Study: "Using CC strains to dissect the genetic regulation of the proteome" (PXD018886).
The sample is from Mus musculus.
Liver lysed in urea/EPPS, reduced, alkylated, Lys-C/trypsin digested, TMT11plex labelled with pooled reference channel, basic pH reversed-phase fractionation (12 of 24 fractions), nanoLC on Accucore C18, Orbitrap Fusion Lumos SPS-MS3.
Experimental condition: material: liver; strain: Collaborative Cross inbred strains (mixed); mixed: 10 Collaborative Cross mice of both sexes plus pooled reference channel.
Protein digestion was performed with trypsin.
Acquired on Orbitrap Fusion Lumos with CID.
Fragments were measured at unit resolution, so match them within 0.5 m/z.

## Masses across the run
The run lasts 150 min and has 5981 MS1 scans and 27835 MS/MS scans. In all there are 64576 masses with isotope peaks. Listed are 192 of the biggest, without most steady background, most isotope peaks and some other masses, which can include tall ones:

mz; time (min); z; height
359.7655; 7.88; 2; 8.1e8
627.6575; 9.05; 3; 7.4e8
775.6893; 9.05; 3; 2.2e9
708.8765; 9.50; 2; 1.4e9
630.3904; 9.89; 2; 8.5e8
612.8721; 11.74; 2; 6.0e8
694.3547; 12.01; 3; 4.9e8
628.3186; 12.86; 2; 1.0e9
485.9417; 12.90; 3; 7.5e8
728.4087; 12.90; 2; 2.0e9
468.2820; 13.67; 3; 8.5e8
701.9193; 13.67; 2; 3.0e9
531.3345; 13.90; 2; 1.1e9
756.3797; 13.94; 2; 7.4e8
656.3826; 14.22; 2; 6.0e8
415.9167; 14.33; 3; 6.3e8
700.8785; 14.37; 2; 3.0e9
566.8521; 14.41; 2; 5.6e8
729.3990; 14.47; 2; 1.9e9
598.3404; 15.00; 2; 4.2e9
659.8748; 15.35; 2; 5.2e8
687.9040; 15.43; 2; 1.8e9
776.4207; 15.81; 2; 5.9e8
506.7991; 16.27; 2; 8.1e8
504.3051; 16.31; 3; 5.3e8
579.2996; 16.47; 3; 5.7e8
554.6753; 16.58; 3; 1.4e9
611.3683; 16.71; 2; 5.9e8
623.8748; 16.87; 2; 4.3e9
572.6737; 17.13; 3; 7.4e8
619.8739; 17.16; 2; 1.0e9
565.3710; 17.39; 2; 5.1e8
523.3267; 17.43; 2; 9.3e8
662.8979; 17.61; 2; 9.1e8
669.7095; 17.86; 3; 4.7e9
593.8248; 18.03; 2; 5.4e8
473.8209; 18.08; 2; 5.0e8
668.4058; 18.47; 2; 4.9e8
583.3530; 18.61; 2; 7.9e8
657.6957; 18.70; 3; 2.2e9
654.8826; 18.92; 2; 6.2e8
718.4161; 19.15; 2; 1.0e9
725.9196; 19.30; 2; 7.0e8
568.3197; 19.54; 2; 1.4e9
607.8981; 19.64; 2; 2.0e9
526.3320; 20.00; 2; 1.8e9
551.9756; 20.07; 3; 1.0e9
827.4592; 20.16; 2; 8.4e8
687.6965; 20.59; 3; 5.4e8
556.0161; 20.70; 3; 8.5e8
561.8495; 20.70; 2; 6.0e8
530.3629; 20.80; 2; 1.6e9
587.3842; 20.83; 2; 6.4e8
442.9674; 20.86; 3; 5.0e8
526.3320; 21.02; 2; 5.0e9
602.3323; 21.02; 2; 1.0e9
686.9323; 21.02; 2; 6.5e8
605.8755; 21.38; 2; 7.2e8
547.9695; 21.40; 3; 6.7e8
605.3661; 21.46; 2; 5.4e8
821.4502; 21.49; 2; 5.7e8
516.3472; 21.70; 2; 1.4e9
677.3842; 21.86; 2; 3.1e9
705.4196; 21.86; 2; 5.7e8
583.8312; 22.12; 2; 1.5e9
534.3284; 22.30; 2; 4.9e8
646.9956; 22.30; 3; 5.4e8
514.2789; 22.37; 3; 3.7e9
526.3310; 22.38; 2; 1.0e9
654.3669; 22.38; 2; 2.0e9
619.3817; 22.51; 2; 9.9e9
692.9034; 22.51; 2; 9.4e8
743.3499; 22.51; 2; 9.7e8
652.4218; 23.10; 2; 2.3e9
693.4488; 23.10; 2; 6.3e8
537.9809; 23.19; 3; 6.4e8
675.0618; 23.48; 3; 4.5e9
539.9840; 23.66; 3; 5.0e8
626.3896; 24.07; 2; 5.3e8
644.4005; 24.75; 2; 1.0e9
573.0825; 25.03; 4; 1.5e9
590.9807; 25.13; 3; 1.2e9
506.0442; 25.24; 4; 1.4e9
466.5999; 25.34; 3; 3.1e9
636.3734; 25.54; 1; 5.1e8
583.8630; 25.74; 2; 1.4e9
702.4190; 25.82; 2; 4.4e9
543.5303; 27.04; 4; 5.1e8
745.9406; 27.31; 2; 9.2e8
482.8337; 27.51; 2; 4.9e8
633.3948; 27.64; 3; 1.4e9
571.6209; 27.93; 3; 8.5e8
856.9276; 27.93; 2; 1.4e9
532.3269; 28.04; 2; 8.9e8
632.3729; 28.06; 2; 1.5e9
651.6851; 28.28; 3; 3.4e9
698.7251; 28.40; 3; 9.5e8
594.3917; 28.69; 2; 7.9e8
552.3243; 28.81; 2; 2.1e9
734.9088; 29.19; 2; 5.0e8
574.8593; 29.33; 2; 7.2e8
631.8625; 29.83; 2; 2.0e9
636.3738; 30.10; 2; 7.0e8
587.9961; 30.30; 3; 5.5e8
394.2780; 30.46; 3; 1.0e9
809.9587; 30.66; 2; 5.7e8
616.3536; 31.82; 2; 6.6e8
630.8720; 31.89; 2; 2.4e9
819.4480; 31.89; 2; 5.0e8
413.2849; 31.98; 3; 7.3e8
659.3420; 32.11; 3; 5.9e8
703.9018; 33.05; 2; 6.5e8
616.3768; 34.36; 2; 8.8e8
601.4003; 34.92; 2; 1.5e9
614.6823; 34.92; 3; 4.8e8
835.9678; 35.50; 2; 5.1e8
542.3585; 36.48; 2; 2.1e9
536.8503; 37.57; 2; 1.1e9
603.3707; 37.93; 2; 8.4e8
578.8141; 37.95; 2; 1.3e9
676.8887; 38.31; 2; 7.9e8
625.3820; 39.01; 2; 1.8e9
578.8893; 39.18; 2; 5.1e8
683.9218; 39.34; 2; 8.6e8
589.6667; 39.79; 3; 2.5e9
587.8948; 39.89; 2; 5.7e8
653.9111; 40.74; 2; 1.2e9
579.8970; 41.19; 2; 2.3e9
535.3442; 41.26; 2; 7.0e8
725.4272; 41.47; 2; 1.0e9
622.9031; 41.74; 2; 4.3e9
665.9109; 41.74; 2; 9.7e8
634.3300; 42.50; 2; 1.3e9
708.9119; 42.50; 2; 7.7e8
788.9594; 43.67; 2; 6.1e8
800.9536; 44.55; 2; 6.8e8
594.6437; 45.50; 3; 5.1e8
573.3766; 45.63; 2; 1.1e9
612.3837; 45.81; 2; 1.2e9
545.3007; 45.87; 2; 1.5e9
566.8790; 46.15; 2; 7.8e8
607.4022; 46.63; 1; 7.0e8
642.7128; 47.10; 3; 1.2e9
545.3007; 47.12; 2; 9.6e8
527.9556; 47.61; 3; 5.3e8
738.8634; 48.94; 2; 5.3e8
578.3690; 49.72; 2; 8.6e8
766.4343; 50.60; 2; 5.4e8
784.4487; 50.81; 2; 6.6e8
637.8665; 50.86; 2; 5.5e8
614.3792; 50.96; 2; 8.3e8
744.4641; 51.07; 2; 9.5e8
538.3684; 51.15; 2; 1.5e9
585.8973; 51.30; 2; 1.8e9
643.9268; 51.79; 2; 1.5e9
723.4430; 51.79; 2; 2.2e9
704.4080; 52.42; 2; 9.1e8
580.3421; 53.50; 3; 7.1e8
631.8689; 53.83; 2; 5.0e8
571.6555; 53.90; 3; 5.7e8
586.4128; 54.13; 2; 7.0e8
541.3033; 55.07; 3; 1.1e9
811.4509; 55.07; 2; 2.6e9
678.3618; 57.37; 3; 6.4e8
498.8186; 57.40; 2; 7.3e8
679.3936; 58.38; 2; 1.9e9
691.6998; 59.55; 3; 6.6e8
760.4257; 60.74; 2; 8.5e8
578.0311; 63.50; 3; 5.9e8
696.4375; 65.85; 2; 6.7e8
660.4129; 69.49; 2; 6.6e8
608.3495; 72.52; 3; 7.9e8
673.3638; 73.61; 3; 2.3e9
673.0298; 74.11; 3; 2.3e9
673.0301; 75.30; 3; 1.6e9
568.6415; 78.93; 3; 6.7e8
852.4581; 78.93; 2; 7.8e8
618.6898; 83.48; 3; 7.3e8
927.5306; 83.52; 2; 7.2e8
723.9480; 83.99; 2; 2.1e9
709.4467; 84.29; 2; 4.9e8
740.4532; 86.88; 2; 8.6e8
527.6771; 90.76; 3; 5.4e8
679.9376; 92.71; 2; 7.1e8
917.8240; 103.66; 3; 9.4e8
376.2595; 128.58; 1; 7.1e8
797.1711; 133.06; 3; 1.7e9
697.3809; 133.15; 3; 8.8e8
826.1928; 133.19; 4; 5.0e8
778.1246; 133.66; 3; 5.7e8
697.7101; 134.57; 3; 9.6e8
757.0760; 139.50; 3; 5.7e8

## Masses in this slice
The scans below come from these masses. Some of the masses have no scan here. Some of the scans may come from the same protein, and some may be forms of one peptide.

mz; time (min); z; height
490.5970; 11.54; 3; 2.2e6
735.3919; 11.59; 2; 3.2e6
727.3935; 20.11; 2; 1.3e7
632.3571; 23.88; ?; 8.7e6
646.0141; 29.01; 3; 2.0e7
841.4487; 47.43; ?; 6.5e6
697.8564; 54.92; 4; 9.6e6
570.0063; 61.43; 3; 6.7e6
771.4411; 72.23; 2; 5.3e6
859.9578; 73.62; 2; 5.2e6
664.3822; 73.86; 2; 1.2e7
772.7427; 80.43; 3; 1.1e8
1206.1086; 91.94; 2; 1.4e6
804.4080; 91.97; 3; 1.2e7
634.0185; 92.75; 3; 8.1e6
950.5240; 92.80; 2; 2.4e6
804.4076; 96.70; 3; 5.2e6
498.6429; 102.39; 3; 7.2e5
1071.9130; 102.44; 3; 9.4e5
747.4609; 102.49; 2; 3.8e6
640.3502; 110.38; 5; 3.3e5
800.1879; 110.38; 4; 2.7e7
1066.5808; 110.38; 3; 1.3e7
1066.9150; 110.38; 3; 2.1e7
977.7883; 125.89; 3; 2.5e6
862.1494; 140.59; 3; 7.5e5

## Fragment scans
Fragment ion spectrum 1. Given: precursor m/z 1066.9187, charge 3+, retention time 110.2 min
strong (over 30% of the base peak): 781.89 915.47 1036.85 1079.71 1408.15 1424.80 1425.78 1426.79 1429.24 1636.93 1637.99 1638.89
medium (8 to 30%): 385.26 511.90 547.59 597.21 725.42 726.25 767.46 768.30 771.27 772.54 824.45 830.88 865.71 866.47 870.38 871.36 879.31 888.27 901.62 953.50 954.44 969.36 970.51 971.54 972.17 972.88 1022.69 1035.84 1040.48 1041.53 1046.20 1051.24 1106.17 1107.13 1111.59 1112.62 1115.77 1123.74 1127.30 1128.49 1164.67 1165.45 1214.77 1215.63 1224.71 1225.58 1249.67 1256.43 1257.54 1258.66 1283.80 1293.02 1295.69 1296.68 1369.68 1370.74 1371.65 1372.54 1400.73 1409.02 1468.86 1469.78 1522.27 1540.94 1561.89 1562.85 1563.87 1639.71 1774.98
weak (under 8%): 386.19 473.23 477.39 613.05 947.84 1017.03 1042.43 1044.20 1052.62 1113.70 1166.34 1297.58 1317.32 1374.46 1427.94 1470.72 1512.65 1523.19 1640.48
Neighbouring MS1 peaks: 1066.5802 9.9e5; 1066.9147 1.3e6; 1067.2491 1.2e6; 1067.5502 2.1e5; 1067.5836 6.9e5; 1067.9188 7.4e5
Proposed peptide: (tmt)-IGPVEVESALAEHPAVLESAVVSSPDPIR via the M+1 peak
Match confidence: 99%
Protein: Acyl-coenzyme A synthetase ACSM5, mitochondrial (Acsm5, Q8BGA8)
Marked peaks:
385.26 → y3
597.21 → y5
771.27 → y7
870.38 → y8
1040.48 → y10
1369.68 → y13
1468.86 → y14
1636.93 → y16
1044.20 → y20²⁺
725.42 → b5
824.45 → b6
953.50 → b7
477.39 → b7²⁺
1111.59 → b9
1224.71 → b10
613.05 → b10²⁺
1295.69 → b11
1424.80 → b12
1561.89 → b13
781.89 → b13²⁺
865.71 → b15²⁺
915.47 → b16²⁺
1164.67 → b21²⁺
1257.54 → b23²⁺
1512.65 → b28²⁺
1106.17 → b20-H2O²⁺
1079.71 → y21²⁺ or b19²⁺
726.25 → b5 isotope
871.36 → y8 isotope
954.44 → b7 isotope
1041.53 → y10 isotope
1112.62 → b9 isotope
1225.58 → b10 isotope
1469.78 → y14 isotope

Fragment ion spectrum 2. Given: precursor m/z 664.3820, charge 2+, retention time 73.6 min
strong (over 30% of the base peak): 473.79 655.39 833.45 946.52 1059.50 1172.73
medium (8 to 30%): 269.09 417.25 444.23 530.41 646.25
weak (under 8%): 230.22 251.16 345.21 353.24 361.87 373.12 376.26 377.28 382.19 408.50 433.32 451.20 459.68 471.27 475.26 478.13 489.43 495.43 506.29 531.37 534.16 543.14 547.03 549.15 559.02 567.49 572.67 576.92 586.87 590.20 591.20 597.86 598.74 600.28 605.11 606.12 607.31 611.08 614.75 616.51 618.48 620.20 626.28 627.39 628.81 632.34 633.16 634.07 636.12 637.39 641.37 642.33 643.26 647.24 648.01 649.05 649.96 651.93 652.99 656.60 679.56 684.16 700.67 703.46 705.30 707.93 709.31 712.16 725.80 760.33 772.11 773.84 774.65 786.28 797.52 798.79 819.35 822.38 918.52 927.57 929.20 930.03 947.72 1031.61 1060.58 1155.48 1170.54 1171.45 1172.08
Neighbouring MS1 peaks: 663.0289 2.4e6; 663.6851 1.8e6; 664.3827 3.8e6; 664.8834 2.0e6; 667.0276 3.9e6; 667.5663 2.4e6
Proposed peptide: (tmt)-DVFNQLLIH
Match confidence: 99%
Protein: Tetratricopeptide repeat protein 38 (Ttc38, A3KMP2)
Marked peaks:
269.09 → y2
382.19 → y3
345.21 → b1
444.23 → b2
591.20 → b3
705.30 → b4
833.45 → b5
946.52 → b6
1059.50 → b7
1172.73 → b8
918.52 → a6
655.39 → p-H2O²⁺
1060.58 → b7 isotope

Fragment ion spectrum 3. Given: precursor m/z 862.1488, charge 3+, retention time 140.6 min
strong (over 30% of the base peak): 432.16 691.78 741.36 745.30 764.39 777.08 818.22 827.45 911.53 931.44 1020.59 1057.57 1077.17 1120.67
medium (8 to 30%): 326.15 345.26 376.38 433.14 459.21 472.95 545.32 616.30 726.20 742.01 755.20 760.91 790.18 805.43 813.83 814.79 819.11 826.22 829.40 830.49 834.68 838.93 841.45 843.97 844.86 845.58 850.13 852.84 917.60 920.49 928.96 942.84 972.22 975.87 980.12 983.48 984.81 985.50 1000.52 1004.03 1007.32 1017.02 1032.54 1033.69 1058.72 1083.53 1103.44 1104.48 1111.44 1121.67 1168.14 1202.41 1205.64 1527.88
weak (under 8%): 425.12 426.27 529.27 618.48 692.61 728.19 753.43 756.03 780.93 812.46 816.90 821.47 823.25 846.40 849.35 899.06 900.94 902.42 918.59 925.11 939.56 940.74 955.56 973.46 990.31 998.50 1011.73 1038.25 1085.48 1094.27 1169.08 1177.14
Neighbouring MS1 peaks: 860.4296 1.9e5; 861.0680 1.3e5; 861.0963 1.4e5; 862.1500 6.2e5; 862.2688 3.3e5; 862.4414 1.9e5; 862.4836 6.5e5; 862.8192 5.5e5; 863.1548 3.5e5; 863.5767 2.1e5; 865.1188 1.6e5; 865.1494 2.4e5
Proposed peptide: (tmt)-TQPPPPPIPEVVATWEAISLGR
Match confidence: 99%
Protein: Acyl-coenzyme A synthetase ACSM5, mitochondrial (Acsm5, Q8BGA8)
Marked peaks:
345.26 → y3
432.16 → y4
545.32 → y5
616.30 → y6
745.30 → y7
931.44 → y8
1032.54 → y9
1103.44 → y10
1527.88 → y14
764.39 → y14²⁺
459.21 → b2
1057.57 → b8
691.78 → b11²⁺
741.36 → b12²⁺
777.08 → b13²⁺
827.45 → b14²⁺
920.49 → b15²⁺
985.50 → b16²⁺
1020.59 → b17²⁺
1077.17 → b18²⁺
1120.67 → b19²⁺
1177.14 → b20²⁺
1205.64 → b21²⁺
1085.48 → y10-H2O
829.40 → b6-H2O
911.53 → b15-H2O²⁺
1168.14 → b20-H2O²⁺
433.14 → y4 isotope
1033.69 → y9 isotope
1058.72 → b8 isotope

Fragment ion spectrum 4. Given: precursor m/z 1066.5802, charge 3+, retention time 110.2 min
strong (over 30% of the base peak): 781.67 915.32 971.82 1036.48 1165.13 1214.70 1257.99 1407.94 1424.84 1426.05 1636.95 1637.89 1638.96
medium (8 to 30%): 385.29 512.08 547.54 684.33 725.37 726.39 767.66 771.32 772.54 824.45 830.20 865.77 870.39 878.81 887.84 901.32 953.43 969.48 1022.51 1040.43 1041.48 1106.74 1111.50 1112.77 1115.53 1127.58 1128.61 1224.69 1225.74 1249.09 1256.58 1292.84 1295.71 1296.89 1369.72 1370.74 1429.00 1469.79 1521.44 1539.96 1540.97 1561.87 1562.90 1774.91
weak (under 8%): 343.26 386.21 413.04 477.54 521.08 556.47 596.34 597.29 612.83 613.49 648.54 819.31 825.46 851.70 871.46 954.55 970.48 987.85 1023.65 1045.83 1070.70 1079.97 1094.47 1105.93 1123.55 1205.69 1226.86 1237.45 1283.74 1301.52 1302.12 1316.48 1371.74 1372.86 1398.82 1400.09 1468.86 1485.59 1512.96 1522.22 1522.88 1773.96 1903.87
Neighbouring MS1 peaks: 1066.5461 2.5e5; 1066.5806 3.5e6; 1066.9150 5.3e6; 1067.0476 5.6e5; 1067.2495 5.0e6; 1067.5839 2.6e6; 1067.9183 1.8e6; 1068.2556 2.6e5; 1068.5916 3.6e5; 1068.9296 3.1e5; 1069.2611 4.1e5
Proposed peptide: (tmt)-IGPVEVESALAEHPAVLESAVVSSPDPIR
Match confidence: 99%
Protein: Acyl-coenzyme A synthetase ACSM5, mitochondrial (Acsm5, Q8BGA8)
Marked peaks:
385.29 → y3
597.29 → y5
684.33 → y6
771.32 → y7
870.39 → y8
969.48 → y9
1127.58 → y11
1256.58 → y12
1369.72 → y13
1468.86 → y14
1539.96 → y15
1636.95 → y16
1773.96 → y17
887.84 → y17²⁺
1237.45 → y24²⁺
901.32 → y26³⁺
343.26 → b1
596.34 → b4
725.37 → b5
824.45 → b6
953.43 → b7
1111.50 → b9
1224.69 → b10
1295.71 → b11
1424.84 → b12
1561.87 → b13
781.67 → b13²⁺
830.20 → b14²⁺
865.77 → b15²⁺
915.32 → b16²⁺
971.82 → b17²⁺
1036.48 → b18²⁺
1115.53 → b20²⁺
1165.13 → b21²⁺
1257.99 → b23²⁺
1522.88 → y15-NH3
1022.51 → b8-H2O or y10-H2O
726.39 → b5 isotope
825.46 → b6 isotope
871.46 → y8 isotope
954.55 → b7 isotope
970.48 → y9 isotope
1128.61 → y11 isotope
1225.74 → b10 isotope
1637.89 → y16 isotope

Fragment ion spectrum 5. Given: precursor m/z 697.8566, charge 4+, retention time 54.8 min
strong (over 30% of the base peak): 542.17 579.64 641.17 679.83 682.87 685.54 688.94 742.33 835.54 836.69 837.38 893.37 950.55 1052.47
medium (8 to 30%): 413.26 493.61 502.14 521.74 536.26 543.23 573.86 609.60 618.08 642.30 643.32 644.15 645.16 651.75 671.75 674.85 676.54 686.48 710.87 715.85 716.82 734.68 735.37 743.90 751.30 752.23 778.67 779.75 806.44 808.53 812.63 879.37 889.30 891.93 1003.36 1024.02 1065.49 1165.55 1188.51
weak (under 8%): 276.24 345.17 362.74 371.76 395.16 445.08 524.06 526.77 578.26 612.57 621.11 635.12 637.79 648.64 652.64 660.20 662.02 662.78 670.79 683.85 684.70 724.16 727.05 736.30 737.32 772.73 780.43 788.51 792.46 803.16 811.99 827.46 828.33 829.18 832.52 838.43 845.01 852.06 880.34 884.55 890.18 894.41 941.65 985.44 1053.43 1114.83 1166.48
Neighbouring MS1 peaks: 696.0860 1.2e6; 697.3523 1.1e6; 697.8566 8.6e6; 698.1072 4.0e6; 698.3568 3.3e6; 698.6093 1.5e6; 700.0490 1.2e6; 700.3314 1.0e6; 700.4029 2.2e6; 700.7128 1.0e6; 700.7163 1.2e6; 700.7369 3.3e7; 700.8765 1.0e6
Proposed peptide: (tmt)-LAGATYMDIHQAGGGINFTVEHTR
Match confidence: 99%
Protein: Probable imidazolonepropionase (Amdhd1, Q9DBA8)
Marked peaks:
413.26 → y3
542.17 → y4
641.17 → y5
742.33 → y6
889.30 → y7
445.08 → y7²⁺
1003.36 → y8
502.14 → y8²⁺
644.15 → y12²⁺
679.83 → y13²⁺
743.90 → y14²⁺
812.63 → y15²⁺
579.64 → y16³⁺
618.08 → y17³⁺
806.44 → b6
1052.47 → b8
1165.55 → b9
651.75 → b10²⁺
751.30 → b12²⁺
779.75 → b13²⁺
808.53 → b14²⁺
836.69 → b15²⁺
893.37 → b16²⁺
950.55 → b17²⁺
1024.02 → b18²⁺
985.44 → y8-H2O
1188.51 → b21²⁺ or y22²⁺
543.23 → y4 isotope
642.30 → y5 isotope
890.18 → y7 isotope
1053.43 → b8 isotope
1166.48 → b9 isotope

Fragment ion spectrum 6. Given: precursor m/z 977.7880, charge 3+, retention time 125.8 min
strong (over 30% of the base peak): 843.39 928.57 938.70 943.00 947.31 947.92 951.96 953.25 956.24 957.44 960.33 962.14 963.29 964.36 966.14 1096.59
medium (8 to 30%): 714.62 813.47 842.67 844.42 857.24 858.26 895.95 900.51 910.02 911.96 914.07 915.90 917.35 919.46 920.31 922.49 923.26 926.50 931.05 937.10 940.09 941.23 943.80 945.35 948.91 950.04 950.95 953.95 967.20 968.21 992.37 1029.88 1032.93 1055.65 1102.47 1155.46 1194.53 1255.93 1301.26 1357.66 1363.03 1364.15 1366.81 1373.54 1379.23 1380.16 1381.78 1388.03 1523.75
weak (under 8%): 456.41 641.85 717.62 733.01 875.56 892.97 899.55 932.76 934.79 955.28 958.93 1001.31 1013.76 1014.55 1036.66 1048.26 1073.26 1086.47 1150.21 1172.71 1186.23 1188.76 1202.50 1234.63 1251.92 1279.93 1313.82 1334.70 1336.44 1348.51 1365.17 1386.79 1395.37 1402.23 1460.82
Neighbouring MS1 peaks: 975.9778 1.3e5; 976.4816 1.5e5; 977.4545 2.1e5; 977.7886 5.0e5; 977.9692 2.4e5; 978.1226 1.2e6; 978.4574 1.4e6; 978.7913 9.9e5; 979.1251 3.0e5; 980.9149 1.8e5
Proposed peptide: no confident match

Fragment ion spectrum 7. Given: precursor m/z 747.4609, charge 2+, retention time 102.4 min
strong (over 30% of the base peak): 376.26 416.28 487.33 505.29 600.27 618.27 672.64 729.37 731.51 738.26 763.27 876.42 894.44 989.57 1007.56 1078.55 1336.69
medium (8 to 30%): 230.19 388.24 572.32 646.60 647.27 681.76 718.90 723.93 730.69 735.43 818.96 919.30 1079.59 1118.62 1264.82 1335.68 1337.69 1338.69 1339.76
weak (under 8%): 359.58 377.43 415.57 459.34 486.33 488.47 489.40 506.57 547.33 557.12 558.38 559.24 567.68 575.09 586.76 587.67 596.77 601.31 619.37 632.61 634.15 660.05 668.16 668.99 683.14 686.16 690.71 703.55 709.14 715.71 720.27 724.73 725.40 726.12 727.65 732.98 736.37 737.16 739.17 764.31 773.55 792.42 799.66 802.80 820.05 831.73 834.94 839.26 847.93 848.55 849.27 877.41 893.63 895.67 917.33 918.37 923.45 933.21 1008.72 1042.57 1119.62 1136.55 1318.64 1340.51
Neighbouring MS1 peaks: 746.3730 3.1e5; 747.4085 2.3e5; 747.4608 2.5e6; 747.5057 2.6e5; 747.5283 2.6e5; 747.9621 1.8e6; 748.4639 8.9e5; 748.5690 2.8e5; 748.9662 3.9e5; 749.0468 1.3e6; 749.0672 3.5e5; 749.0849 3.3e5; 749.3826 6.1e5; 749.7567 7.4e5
Proposed peptide: (tmt)-WALYLIEK(tmt)
Match confidence: 99%
Protein: Tetratricopeptide repeat protein 38 (Ttc38, A3KMP2)
Marked peaks:
376.26 → y1
505.29 → y2
618.27 → y3
731.51 → y4
894.44 → y5
1007.56 → y6
1078.55 → y7
416.28 → b1
487.33 → b2
600.27 → b3
763.27 → b4
876.42 → b5
989.57 → b6
1118.62 → b7
388.24 → a1
459.34 → a2
572.32 → a3
735.43 → a4
738.26 → p-H2O²⁺
377.43 → y1 isotope
488.47 → b2 isotope
619.37 → y3 isotope
764.31 → b4 isotope
1008.72 → y6 isotope
1079.59 → y7 isotope
1119.62 → b7 isotope

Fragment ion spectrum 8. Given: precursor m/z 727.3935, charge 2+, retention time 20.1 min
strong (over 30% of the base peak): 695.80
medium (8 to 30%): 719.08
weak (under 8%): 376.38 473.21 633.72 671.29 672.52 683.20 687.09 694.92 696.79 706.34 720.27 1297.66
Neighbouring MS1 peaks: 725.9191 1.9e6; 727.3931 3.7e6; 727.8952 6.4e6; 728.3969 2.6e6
Proposed peptide: (tmt)-NEMDVM(ox)IK(tmt)
Match confidence: 55%
Competing matches: (tmt)-NEM(ox)DVMIK(tmt), probability 35%
Positional isomers that this scan does not fully resolve.
Protein: Inositol monophosphatase 1 (Impa1, O55023)
Marked peaks under the best match:
376.38 → y1
473.21 → b2

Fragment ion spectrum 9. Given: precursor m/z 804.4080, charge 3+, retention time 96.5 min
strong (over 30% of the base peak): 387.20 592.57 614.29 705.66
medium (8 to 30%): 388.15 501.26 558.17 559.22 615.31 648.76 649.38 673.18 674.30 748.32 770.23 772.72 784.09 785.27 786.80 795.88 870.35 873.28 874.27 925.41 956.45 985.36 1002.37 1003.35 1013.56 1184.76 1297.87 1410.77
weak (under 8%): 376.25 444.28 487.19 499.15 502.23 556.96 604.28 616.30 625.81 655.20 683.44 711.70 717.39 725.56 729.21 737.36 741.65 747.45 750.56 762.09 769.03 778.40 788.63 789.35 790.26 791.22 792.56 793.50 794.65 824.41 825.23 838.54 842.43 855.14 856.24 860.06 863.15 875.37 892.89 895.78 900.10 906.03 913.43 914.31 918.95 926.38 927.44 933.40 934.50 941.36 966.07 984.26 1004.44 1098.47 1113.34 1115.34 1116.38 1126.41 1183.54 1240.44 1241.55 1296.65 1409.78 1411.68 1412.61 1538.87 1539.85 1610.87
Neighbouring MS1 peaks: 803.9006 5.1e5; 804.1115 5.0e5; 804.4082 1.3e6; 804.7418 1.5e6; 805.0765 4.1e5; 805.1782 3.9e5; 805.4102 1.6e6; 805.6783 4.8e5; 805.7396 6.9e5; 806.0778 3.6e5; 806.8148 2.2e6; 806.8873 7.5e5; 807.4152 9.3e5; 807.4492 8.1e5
Proposed peptide: (tmt)-DVGLPLC(cam)QALLEAEN(deam)GNPDR
Match confidence: 55%
Competing matches: (tmt)-DVGLPLC(cam)QALLEAENGN(deam)PDR, probability 35%
Positional isomers that this scan does not fully resolve.
Protein: Tetratricopeptide repeat protein 38 (Ttc38, A3KMP2)
Marked peaks under the best match:
387.20 → y3
558.17 → y5
673.18 → y6
873.28 → y8
1002.37 → y9
444.28 → b2
614.29 → b4
824.41 → b6
1183.54 → b9
592.57 → b9²⁺
1296.65 → b10
648.76 → b10²⁺
1409.78 → b11
705.66 → b11²⁺
1538.87 → b12
770.23 → b12²⁺
870.35 → b14²⁺
655.20 → y6-H2O
985.36 → y9-NH3
501.26 → b3 or y4
388.15 → y3 isotope
559.22 → y5 isotope
615.31 → b4 isotope
674.30 → y6 isotope
825.23 → b6 isotope
874.27 → y8 isotope
1003.35 → y9 isotope

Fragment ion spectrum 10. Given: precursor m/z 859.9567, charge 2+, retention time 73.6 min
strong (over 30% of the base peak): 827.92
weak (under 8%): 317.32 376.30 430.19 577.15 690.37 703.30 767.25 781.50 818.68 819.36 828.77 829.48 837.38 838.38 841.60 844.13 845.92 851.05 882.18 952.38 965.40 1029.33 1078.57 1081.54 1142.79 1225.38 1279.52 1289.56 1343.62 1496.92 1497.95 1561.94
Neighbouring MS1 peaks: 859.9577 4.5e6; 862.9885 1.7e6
Proposed peptide: (tmt)-SIFIFDEM(ox)DK(tmt)
Match confidence: 50%
Competing matches: (tmt)-SLFLFDEM(ox)DK(tmt), probability 50%
Mass alone cannot separate the I and L versions.
Protein: Torsin-1A (Tor1a, Q9ER39) (or a close relative)
Marked peaks under the best match:
376.30 → y1
767.25 → y4
1029.33 → y6
430.19 → b2
577.15 → b3
690.37 → b4
837.38 → b5
952.38 → b6
1081.54 → b7
1343.62 → b9
851.05 → p-H2O²⁺
838.38 → b5 isotope

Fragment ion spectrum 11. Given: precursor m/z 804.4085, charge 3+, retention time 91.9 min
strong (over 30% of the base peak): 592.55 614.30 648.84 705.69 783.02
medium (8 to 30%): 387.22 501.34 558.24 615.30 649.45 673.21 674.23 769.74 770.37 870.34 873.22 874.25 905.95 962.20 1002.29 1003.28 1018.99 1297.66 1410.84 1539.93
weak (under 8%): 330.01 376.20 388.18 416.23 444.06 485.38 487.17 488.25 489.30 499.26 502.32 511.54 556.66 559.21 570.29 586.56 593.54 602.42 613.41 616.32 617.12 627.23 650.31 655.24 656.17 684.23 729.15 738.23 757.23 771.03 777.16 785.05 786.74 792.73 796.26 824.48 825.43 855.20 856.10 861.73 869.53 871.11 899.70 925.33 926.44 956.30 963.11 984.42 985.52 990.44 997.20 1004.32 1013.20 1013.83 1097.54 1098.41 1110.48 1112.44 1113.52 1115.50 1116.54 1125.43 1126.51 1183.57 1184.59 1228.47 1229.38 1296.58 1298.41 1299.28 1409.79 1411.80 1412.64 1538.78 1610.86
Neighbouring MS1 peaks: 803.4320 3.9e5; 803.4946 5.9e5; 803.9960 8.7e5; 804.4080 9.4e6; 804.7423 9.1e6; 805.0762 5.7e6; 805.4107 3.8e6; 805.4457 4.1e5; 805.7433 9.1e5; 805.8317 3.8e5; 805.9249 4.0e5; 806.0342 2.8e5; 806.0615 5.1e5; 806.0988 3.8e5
Proposed peptide: (tmt)-DVGLPLC(cam)QALLEAENGN(deam)PDR
Match confidence: 85%
Competing matches: (tmt)-DVGLPLC(cam)QALLEAEN(deam)GNPDR, probability 10%
Positional isomers that this scan does not fully resolve.
Protein: Tetratricopeptide repeat protein 38 (Ttc38, A3KMP2)
Marked peaks under the best match:
387.22 → y3
673.21 → y6
873.22 → y8
1002.29 → y9
1115.50 → y10
558.24 → y10²⁺
1228.47 → y11
444.06 → b2
501.34 → b3
614.30 → b4
824.48 → b6
1183.57 → b9
592.55 → b9²⁺
1296.58 → b10
648.84 → b10²⁺
1409.79 → b11
705.69 → b11²⁺
1538.78 → b12
770.37 → b12²⁺
870.34 → b14²⁺
1013.20 → b17²⁺
655.24 → y6-H2O
855.20 → y8-H2O
388.18 → y3 isotope
615.30 → b4 isotope
656.17 → y6-H2O isotope
674.23 → y6 isotope
825.43 → b6 isotope
874.25 → y8 isotope
1003.28 → y9 isotope
1229.38 → y11 isotope

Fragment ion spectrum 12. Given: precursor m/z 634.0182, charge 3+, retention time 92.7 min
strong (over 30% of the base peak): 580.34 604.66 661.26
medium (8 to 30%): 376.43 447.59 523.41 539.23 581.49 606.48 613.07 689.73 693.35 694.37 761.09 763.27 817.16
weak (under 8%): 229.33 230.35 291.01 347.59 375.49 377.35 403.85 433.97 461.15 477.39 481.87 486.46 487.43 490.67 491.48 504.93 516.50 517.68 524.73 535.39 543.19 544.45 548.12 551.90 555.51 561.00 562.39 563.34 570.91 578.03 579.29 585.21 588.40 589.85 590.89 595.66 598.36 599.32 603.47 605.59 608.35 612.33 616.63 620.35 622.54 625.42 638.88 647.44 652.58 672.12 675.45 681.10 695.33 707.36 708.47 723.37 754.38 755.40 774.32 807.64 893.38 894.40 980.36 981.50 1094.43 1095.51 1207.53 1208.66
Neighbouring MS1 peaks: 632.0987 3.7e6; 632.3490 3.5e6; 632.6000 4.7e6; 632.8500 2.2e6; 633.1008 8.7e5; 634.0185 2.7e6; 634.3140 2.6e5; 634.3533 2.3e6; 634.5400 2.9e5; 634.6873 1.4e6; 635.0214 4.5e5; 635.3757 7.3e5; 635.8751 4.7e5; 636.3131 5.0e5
Proposed peptide: (tmt)-SLNYWSNLLGM(ox)K(tmt)
Match confidence: 99%
Protein: Glyoxalase domain-containing protein 4 (Glod4, Q9CPV4)
Marked peaks:
376.43 → y1
523.41 → y2
580.34 → y3
693.35 → y4
461.15 → y6²⁺
707.36 → b4
893.38 → b5
447.59 → b5²⁺
1094.43 → b7
548.12 → b7²⁺
1207.53 → b8
604.66 → b8²⁺
661.26 → b9²⁺
689.73 → b10²⁺
763.27 → b11²⁺
562.39 → y3-H2O
481.87 → b6-H2O²⁺
516.50 → a3
539.23 → b7-H2O²⁺ or b7-NH3²⁺
377.35 → y1 isotope
563.34 → y3-H2O isotope
581.49 → y3 isotope
694.37 → y4 isotope

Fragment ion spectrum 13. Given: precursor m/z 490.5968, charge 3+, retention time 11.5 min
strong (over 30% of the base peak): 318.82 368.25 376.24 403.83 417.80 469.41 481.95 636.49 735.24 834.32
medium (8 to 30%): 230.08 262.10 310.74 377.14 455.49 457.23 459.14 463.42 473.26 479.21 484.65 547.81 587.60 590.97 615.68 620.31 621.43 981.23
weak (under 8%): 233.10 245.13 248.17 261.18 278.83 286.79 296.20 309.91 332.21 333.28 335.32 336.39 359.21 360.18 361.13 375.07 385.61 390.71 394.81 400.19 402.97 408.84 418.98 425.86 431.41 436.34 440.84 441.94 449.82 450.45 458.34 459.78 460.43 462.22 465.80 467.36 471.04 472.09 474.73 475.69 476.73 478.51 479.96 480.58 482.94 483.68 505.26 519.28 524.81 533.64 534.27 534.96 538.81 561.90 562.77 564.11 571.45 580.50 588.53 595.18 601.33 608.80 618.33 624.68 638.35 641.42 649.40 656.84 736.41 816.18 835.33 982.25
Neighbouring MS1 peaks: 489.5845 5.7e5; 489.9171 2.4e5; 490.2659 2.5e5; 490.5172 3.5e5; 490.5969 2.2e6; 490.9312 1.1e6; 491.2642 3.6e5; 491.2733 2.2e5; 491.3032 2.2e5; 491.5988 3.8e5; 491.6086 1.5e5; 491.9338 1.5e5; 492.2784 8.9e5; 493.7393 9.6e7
Proposed peptide: (tmt)-NEM(ox)DVM(ox)IK(tmt)
Match confidence: 99%
Protein: Inositol monophosphatase 1 (Impa1, O55023)
Marked peaks:
376.24 → y1
636.49 → y3
318.82 → y3²⁺
473.26 → b2
620.31 → b3
310.74 → b3²⁺
834.32 → b5
417.80 → b5²⁺
981.23 → b6
547.81 → b7²⁺
368.25 → y4²⁺ or b4²⁺
735.24 → b4 or y4
484.65 → p-H2O³⁺
377.14 → y1 isotope
835.33 → b5 isotope
982.25 → b6 isotope

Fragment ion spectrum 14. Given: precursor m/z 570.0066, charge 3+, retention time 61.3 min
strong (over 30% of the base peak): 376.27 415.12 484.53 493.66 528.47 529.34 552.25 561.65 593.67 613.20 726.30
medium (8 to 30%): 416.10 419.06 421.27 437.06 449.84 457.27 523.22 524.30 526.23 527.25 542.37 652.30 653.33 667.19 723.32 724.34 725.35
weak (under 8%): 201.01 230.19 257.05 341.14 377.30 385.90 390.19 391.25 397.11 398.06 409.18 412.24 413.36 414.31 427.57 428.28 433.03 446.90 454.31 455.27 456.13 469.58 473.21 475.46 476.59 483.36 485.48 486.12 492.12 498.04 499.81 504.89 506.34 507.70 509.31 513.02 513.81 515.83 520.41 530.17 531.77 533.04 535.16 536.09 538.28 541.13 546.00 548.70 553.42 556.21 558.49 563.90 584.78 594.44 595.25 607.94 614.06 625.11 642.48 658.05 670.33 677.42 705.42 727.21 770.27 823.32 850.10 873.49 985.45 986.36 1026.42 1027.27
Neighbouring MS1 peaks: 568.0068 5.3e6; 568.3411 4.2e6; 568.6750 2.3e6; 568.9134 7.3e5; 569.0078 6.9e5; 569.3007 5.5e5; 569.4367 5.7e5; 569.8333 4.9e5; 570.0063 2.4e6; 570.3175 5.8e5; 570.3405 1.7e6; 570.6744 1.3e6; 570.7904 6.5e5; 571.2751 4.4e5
Proposed peptide: (tmt)-AQLQTTLAEFK(tmt)
Match confidence: 90%
Protein: C-type lectin domain family 4 member G (Clec4g, Q8BNX1)
Marked peaks:
376.27 → y1
523.22 → y2
652.30 → y3
723.32 → y4
419.06 → y5²⁺
542.37 → b3
670.33 → b4
437.06 → b6²⁺
985.45 → b7
493.66 → b7²⁺
528.47 → b8²⁺
593.67 → b9²⁺
667.19 → b10²⁺
653.33 → b4-NH3
484.53 → b7-H2O²⁺
377.30 → y1 isotope

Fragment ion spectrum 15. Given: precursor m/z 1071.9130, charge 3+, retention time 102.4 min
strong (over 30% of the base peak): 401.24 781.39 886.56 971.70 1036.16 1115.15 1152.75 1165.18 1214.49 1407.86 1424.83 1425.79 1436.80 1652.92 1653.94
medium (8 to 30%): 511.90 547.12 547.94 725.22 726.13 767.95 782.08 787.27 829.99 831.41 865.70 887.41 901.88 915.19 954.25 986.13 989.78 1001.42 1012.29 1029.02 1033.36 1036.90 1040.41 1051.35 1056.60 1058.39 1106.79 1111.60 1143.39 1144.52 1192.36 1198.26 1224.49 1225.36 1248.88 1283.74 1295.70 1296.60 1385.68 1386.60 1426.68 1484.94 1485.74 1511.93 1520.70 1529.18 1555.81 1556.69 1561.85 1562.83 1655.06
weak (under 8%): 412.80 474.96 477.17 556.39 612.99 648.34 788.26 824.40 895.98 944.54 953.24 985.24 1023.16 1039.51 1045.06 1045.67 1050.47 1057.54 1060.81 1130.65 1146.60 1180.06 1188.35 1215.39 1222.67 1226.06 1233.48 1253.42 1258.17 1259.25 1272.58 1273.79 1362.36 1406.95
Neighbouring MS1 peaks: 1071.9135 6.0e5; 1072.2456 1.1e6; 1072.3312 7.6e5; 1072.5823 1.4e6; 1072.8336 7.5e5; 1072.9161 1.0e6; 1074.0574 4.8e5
Against scan 4, the neutral mass is about 16.00 Da heavier. The peaks in common include that scan's b13²⁺, b14²⁺, b15²⁺, b16²⁺, b17²⁺, b18²⁺, b20²⁺ and b23²⁺. Moved by the same mass: scan 4's y3 to 401.24, y7 to 787.27, y8 to 886.56, y12 to 1272.58, y13 to 1385.68.
Proposed peptide: (tmt)-IGPVEVESALAEHPAVLESAVVSSPDP(ox)IR
Match confidence: 70%
Competing matches: something else, probability 30%
Protein: Acyl-coenzyme A synthetase ACSM5, mitochondrial (Acsm5, Q8BGA8), if the peptide is right
Marked peaks:
401.24 → y3
787.27 → y7
886.56 → y8
1056.60 → y10
1272.58 → y12
1385.68 → y13
1484.94 → y14
1555.81 → y15
1652.92 → y16
1407.86 → y27²⁺
1111.60 → b9
1295.70 → b11
1424.83 → b12
1561.85 → b13
781.39 → b13²⁺
829.99 → b14²⁺
865.70 → b15²⁺
915.19 → b16²⁺
971.70 → b17²⁺
1036.16 → b18²⁺
1115.15 → b20²⁺
1214.49 → b22²⁺
1258.17 → b23²⁺
1520.70 → b28²⁺
1039.51 → y10-NH3
1248.88 → b23-H2O²⁺
788.26 → y7 isotope
887.41 → y8 isotope
1057.54 → y10 isotope
1296.60 → b11 isotope
1485.74 → y14 isotope
1556.69 → y15 isotope
1653.94 → y16 isotope

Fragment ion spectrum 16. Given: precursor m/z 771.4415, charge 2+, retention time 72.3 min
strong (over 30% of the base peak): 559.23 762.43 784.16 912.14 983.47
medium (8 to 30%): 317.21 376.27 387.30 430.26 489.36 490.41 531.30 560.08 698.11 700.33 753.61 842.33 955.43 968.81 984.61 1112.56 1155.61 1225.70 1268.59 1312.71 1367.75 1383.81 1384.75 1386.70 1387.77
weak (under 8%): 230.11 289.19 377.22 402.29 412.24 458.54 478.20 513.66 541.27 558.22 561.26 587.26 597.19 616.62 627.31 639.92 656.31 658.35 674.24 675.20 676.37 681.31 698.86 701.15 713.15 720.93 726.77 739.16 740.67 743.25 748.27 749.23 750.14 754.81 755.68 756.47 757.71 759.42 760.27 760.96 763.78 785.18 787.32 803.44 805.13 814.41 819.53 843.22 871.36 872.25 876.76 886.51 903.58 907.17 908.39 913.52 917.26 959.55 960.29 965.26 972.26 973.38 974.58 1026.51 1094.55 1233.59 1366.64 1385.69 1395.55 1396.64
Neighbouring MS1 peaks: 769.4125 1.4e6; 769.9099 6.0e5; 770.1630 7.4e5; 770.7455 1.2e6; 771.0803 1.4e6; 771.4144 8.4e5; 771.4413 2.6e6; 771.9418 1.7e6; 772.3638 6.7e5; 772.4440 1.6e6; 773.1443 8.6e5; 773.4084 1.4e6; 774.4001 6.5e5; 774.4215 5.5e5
Proposed peptide: (tmt)-SLEPGELAELVR
Match confidence: 99%
Protein: N-acetylneuraminate-9-phosphate synthase (Nans, Q99J77)
Marked peaks:
387.30 → y3
587.26 → y5
700.33 → y6
886.51 → y8
983.47 → y9
1112.56 → y10
1225.70 → y11
317.21 → b1
430.26 → b2
559.23 → b3
656.31 → b4
842.33 → b6
955.43 → b7
1026.51 → b8
1155.61 → b9
1268.59 → b10
1367.75 → b11
1094.55 → y10-H2O
412.24 → b2-H2O
541.27 → b3-H2O
289.19 → a1
402.29 → a2
531.30 → a3
762.43 → p-H2O²⁺
560.08 → b3 isotope
701.15 → y6 isotope
843.22 → b6 isotope
984.61 → y9 isotope

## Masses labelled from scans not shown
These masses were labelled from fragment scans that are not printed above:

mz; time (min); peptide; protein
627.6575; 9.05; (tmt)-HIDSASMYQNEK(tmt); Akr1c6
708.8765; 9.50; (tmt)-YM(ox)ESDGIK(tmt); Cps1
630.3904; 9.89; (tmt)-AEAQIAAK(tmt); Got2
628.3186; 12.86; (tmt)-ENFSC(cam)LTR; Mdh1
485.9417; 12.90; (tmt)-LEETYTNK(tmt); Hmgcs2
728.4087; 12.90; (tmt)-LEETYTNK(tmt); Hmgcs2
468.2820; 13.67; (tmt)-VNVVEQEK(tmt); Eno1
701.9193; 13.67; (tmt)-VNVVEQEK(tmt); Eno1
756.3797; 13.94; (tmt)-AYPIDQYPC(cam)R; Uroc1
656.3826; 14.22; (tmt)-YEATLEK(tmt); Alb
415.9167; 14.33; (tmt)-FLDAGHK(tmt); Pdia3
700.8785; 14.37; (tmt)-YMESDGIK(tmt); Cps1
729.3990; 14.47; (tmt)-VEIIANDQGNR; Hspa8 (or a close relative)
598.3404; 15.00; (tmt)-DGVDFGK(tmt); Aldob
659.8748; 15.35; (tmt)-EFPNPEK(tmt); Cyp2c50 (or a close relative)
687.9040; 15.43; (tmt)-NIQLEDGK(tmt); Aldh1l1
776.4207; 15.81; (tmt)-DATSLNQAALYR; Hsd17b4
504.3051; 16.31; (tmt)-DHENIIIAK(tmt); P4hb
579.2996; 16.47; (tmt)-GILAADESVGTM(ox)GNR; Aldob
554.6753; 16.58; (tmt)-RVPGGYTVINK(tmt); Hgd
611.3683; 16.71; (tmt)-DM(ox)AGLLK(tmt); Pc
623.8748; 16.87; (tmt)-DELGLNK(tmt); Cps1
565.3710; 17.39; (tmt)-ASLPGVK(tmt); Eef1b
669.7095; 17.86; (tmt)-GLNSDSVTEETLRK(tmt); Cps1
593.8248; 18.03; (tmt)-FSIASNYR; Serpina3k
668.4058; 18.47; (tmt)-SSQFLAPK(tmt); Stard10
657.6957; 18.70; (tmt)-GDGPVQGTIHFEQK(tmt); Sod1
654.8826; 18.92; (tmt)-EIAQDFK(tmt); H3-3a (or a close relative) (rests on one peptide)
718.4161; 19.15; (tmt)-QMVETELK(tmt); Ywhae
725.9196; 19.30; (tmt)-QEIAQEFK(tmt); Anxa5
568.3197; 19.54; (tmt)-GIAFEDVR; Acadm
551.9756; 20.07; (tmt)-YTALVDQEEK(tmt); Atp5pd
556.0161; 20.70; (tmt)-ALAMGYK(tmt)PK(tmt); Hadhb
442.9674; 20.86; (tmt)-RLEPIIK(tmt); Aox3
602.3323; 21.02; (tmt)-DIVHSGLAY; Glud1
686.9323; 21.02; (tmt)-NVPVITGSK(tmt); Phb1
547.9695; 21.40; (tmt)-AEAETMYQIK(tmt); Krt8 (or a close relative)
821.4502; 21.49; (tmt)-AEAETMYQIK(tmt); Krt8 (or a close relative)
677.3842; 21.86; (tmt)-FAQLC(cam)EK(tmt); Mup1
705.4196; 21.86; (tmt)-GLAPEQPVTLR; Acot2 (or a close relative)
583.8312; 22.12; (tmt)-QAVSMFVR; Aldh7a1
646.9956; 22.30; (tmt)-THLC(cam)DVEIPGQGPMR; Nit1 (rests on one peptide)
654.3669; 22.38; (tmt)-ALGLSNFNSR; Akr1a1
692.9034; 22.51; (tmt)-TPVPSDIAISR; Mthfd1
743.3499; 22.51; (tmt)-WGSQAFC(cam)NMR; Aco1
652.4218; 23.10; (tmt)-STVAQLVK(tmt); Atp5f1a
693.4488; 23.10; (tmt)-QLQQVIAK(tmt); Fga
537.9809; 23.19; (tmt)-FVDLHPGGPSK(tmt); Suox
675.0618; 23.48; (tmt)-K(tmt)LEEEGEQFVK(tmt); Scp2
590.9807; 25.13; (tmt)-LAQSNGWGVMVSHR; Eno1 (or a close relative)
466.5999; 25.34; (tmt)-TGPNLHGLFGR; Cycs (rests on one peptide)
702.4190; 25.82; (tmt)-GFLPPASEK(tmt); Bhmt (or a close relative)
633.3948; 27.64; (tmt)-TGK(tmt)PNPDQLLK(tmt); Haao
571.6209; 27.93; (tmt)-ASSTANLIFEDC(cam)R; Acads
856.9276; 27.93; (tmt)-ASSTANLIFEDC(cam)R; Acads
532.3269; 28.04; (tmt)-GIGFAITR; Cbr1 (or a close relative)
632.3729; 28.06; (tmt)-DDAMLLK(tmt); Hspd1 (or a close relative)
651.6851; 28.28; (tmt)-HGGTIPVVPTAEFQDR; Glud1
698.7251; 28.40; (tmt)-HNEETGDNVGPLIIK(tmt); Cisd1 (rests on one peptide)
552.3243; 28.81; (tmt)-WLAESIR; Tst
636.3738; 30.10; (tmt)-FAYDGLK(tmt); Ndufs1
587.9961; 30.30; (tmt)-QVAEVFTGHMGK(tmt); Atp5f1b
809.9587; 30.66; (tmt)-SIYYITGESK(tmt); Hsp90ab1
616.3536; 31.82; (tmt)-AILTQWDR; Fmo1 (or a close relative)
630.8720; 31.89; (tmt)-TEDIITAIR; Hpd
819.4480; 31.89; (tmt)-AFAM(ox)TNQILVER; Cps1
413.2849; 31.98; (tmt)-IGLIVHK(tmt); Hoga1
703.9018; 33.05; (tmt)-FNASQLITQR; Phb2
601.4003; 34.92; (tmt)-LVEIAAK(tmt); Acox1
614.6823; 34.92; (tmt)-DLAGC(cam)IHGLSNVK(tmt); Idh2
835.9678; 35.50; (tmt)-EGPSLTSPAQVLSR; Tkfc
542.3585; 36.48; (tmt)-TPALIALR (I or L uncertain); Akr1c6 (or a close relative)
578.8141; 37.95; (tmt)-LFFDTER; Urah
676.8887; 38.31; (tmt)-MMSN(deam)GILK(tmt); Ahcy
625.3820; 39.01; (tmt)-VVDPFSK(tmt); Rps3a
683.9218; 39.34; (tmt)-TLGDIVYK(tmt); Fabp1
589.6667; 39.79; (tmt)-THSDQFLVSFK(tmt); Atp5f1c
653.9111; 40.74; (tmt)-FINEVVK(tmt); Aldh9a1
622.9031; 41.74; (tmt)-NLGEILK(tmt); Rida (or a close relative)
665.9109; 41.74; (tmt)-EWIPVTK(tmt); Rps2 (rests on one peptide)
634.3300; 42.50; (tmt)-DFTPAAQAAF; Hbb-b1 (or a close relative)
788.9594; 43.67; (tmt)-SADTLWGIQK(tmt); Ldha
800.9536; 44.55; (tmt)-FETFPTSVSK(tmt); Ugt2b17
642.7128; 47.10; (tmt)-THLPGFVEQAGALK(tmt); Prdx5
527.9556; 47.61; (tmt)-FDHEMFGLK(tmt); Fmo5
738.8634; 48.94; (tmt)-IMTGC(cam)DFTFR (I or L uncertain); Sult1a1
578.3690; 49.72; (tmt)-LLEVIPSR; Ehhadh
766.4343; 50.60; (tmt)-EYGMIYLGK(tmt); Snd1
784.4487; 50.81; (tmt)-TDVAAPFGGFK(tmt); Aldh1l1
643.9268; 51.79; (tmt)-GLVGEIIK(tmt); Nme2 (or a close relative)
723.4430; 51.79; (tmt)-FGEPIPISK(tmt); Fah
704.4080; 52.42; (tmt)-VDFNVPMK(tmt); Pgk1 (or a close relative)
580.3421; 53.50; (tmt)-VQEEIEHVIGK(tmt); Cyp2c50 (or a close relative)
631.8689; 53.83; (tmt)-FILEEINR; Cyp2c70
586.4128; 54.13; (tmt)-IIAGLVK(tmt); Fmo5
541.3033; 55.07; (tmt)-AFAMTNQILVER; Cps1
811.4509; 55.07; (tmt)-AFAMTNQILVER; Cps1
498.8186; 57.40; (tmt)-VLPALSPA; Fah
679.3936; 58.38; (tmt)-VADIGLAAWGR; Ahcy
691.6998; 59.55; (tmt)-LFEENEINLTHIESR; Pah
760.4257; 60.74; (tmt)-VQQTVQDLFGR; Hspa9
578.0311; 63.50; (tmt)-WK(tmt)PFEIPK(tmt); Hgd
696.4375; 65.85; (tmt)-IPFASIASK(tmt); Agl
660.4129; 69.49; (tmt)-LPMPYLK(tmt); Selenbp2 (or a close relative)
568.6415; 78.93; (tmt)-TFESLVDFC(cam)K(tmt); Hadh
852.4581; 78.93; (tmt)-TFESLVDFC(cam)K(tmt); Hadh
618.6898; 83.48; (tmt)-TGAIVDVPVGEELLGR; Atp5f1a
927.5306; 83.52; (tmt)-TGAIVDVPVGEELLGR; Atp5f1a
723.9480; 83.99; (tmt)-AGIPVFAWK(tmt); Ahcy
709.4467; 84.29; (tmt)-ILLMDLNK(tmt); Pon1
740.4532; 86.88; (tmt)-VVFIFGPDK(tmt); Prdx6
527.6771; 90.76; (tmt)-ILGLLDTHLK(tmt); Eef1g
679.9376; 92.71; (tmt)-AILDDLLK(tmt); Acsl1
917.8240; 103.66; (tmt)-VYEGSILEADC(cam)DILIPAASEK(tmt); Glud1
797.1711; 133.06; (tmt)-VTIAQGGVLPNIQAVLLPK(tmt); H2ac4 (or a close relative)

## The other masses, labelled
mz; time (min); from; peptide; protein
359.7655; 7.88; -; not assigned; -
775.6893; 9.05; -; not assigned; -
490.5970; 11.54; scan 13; (tmt)-NEM(ox)DVM(ox)IK(tmt); Impa1
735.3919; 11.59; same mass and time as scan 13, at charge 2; (tmt)-NEM(ox)DVM(ox)IK(tmt); Impa1
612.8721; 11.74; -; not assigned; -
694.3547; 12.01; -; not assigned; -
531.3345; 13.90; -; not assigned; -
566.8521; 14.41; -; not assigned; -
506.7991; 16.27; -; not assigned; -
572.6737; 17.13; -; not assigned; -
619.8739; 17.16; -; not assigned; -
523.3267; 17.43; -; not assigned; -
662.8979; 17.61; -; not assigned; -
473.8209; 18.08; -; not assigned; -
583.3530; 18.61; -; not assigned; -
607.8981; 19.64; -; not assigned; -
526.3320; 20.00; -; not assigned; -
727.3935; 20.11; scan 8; (tmt)-NEMDVM(ox)IK(tmt) (site uncertain); Impa1
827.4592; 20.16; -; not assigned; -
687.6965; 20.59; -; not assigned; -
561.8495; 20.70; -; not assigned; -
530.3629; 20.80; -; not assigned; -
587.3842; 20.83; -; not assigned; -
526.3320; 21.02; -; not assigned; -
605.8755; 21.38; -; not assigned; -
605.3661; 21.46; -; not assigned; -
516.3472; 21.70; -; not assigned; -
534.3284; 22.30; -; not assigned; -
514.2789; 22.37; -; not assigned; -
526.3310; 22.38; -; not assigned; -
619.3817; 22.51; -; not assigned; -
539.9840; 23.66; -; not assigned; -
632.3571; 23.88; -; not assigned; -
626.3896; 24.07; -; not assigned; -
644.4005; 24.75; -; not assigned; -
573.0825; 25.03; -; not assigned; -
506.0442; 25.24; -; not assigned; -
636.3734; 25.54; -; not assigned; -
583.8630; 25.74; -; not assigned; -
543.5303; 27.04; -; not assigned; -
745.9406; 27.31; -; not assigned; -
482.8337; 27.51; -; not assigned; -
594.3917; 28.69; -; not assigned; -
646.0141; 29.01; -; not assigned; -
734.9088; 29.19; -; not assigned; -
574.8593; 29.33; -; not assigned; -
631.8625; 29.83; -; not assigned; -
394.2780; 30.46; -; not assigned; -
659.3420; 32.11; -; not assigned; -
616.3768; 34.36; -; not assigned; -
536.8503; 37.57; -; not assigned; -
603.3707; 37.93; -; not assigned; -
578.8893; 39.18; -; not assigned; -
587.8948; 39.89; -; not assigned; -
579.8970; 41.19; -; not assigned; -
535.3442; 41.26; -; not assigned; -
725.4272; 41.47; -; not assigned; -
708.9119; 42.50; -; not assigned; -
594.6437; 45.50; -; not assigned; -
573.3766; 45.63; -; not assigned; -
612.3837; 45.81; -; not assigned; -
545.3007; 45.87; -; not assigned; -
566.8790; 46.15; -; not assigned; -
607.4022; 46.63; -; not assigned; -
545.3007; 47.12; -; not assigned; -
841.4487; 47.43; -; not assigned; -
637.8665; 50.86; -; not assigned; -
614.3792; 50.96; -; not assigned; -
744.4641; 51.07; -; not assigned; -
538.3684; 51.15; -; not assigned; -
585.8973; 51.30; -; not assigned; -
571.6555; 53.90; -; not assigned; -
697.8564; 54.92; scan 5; (tmt)-LAGATYMDIHQAGGGINFTVEHTR; Amdhd1
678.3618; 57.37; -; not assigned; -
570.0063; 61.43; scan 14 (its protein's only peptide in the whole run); (tmt)-AQLQTTLAEFK(tmt); Clec4g (rests on one peptide)
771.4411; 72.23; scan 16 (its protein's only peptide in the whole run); (tmt)-SLEPGELAELVR; Nans (rests on one peptide)
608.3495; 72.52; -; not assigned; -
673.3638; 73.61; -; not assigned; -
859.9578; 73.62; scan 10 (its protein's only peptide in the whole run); (tmt)-SIFIFDEM(ox)DK(tmt) (I or L uncertain); Tor1a (or a close relative) (rests on one peptide)
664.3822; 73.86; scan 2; (tmt)-DVFNQLLIH; Ttc38
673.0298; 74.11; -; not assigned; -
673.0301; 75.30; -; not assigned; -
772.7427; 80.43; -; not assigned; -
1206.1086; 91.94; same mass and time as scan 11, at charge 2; (tmt)-DVGLPLC(cam)QALLEAENGN(deam)PDR (site uncertain); Ttc38
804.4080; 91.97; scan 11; (tmt)-DVGLPLC(cam)QALLEAENGN(deam)PDR (site uncertain); Ttc38
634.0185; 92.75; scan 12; (tmt)-SLNYWSNLLGM(ox)K(tmt); Glod4
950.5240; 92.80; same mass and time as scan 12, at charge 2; (tmt)-SLNYWSNLLGM(ox)K(tmt); Glod4
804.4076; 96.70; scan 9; (tmt)-DVGLPLC(cam)QALLEAEN(deam)GNPDR (site uncertain); Ttc38
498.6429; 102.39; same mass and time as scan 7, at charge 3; (tmt)-WALYLIEK(tmt); Ttc38
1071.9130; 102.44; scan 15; (tmt)-IGPVEVESALAEHPAVLESAVVSSPDP(ox)IR (uncertain); Acsm5, if the peptide is right
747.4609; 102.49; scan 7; (tmt)-WALYLIEK(tmt); Ttc38
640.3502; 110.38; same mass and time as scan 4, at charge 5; (tmt)-IGPVEVESALAEHPAVLESAVVSSPDPIR; Acsm5
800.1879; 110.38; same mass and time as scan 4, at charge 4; (tmt)-IGPVEVESALAEHPAVLESAVVSSPDPIR; Acsm5
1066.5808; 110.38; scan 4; (tmt)-IGPVEVESALAEHPAVLESAVVSSPDPIR; Acsm5
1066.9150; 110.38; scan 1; (tmt)-IGPVEVESALAEHPAVLESAVVSSPDPIR via the M+1 peak; Acsm5
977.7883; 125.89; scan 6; not assigned; -
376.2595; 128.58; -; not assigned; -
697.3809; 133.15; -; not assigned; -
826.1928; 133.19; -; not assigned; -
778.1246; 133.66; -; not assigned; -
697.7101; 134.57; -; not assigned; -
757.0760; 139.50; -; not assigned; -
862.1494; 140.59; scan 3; (tmt)-TQPPPPPIPEVVATWEAISLGR; Acsm5

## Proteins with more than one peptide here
- Scans 1, 3 and 4: 2 peptides of Acyl-coenzyme A synthetase ACSM5, mitochondrial (Acsm5, Q8BGA8). These scans cover residues 24-45 and 481-509 of its 578 residues. Scan 15 may belong here too.
- Scans 2, 7, 9 and 11: 3 peptides of Tetratricopeptide repeat protein 38 (Ttc38, A3KMP2). These scans cover residues 254-261, 370-389 and 412-420 of its 465 residues.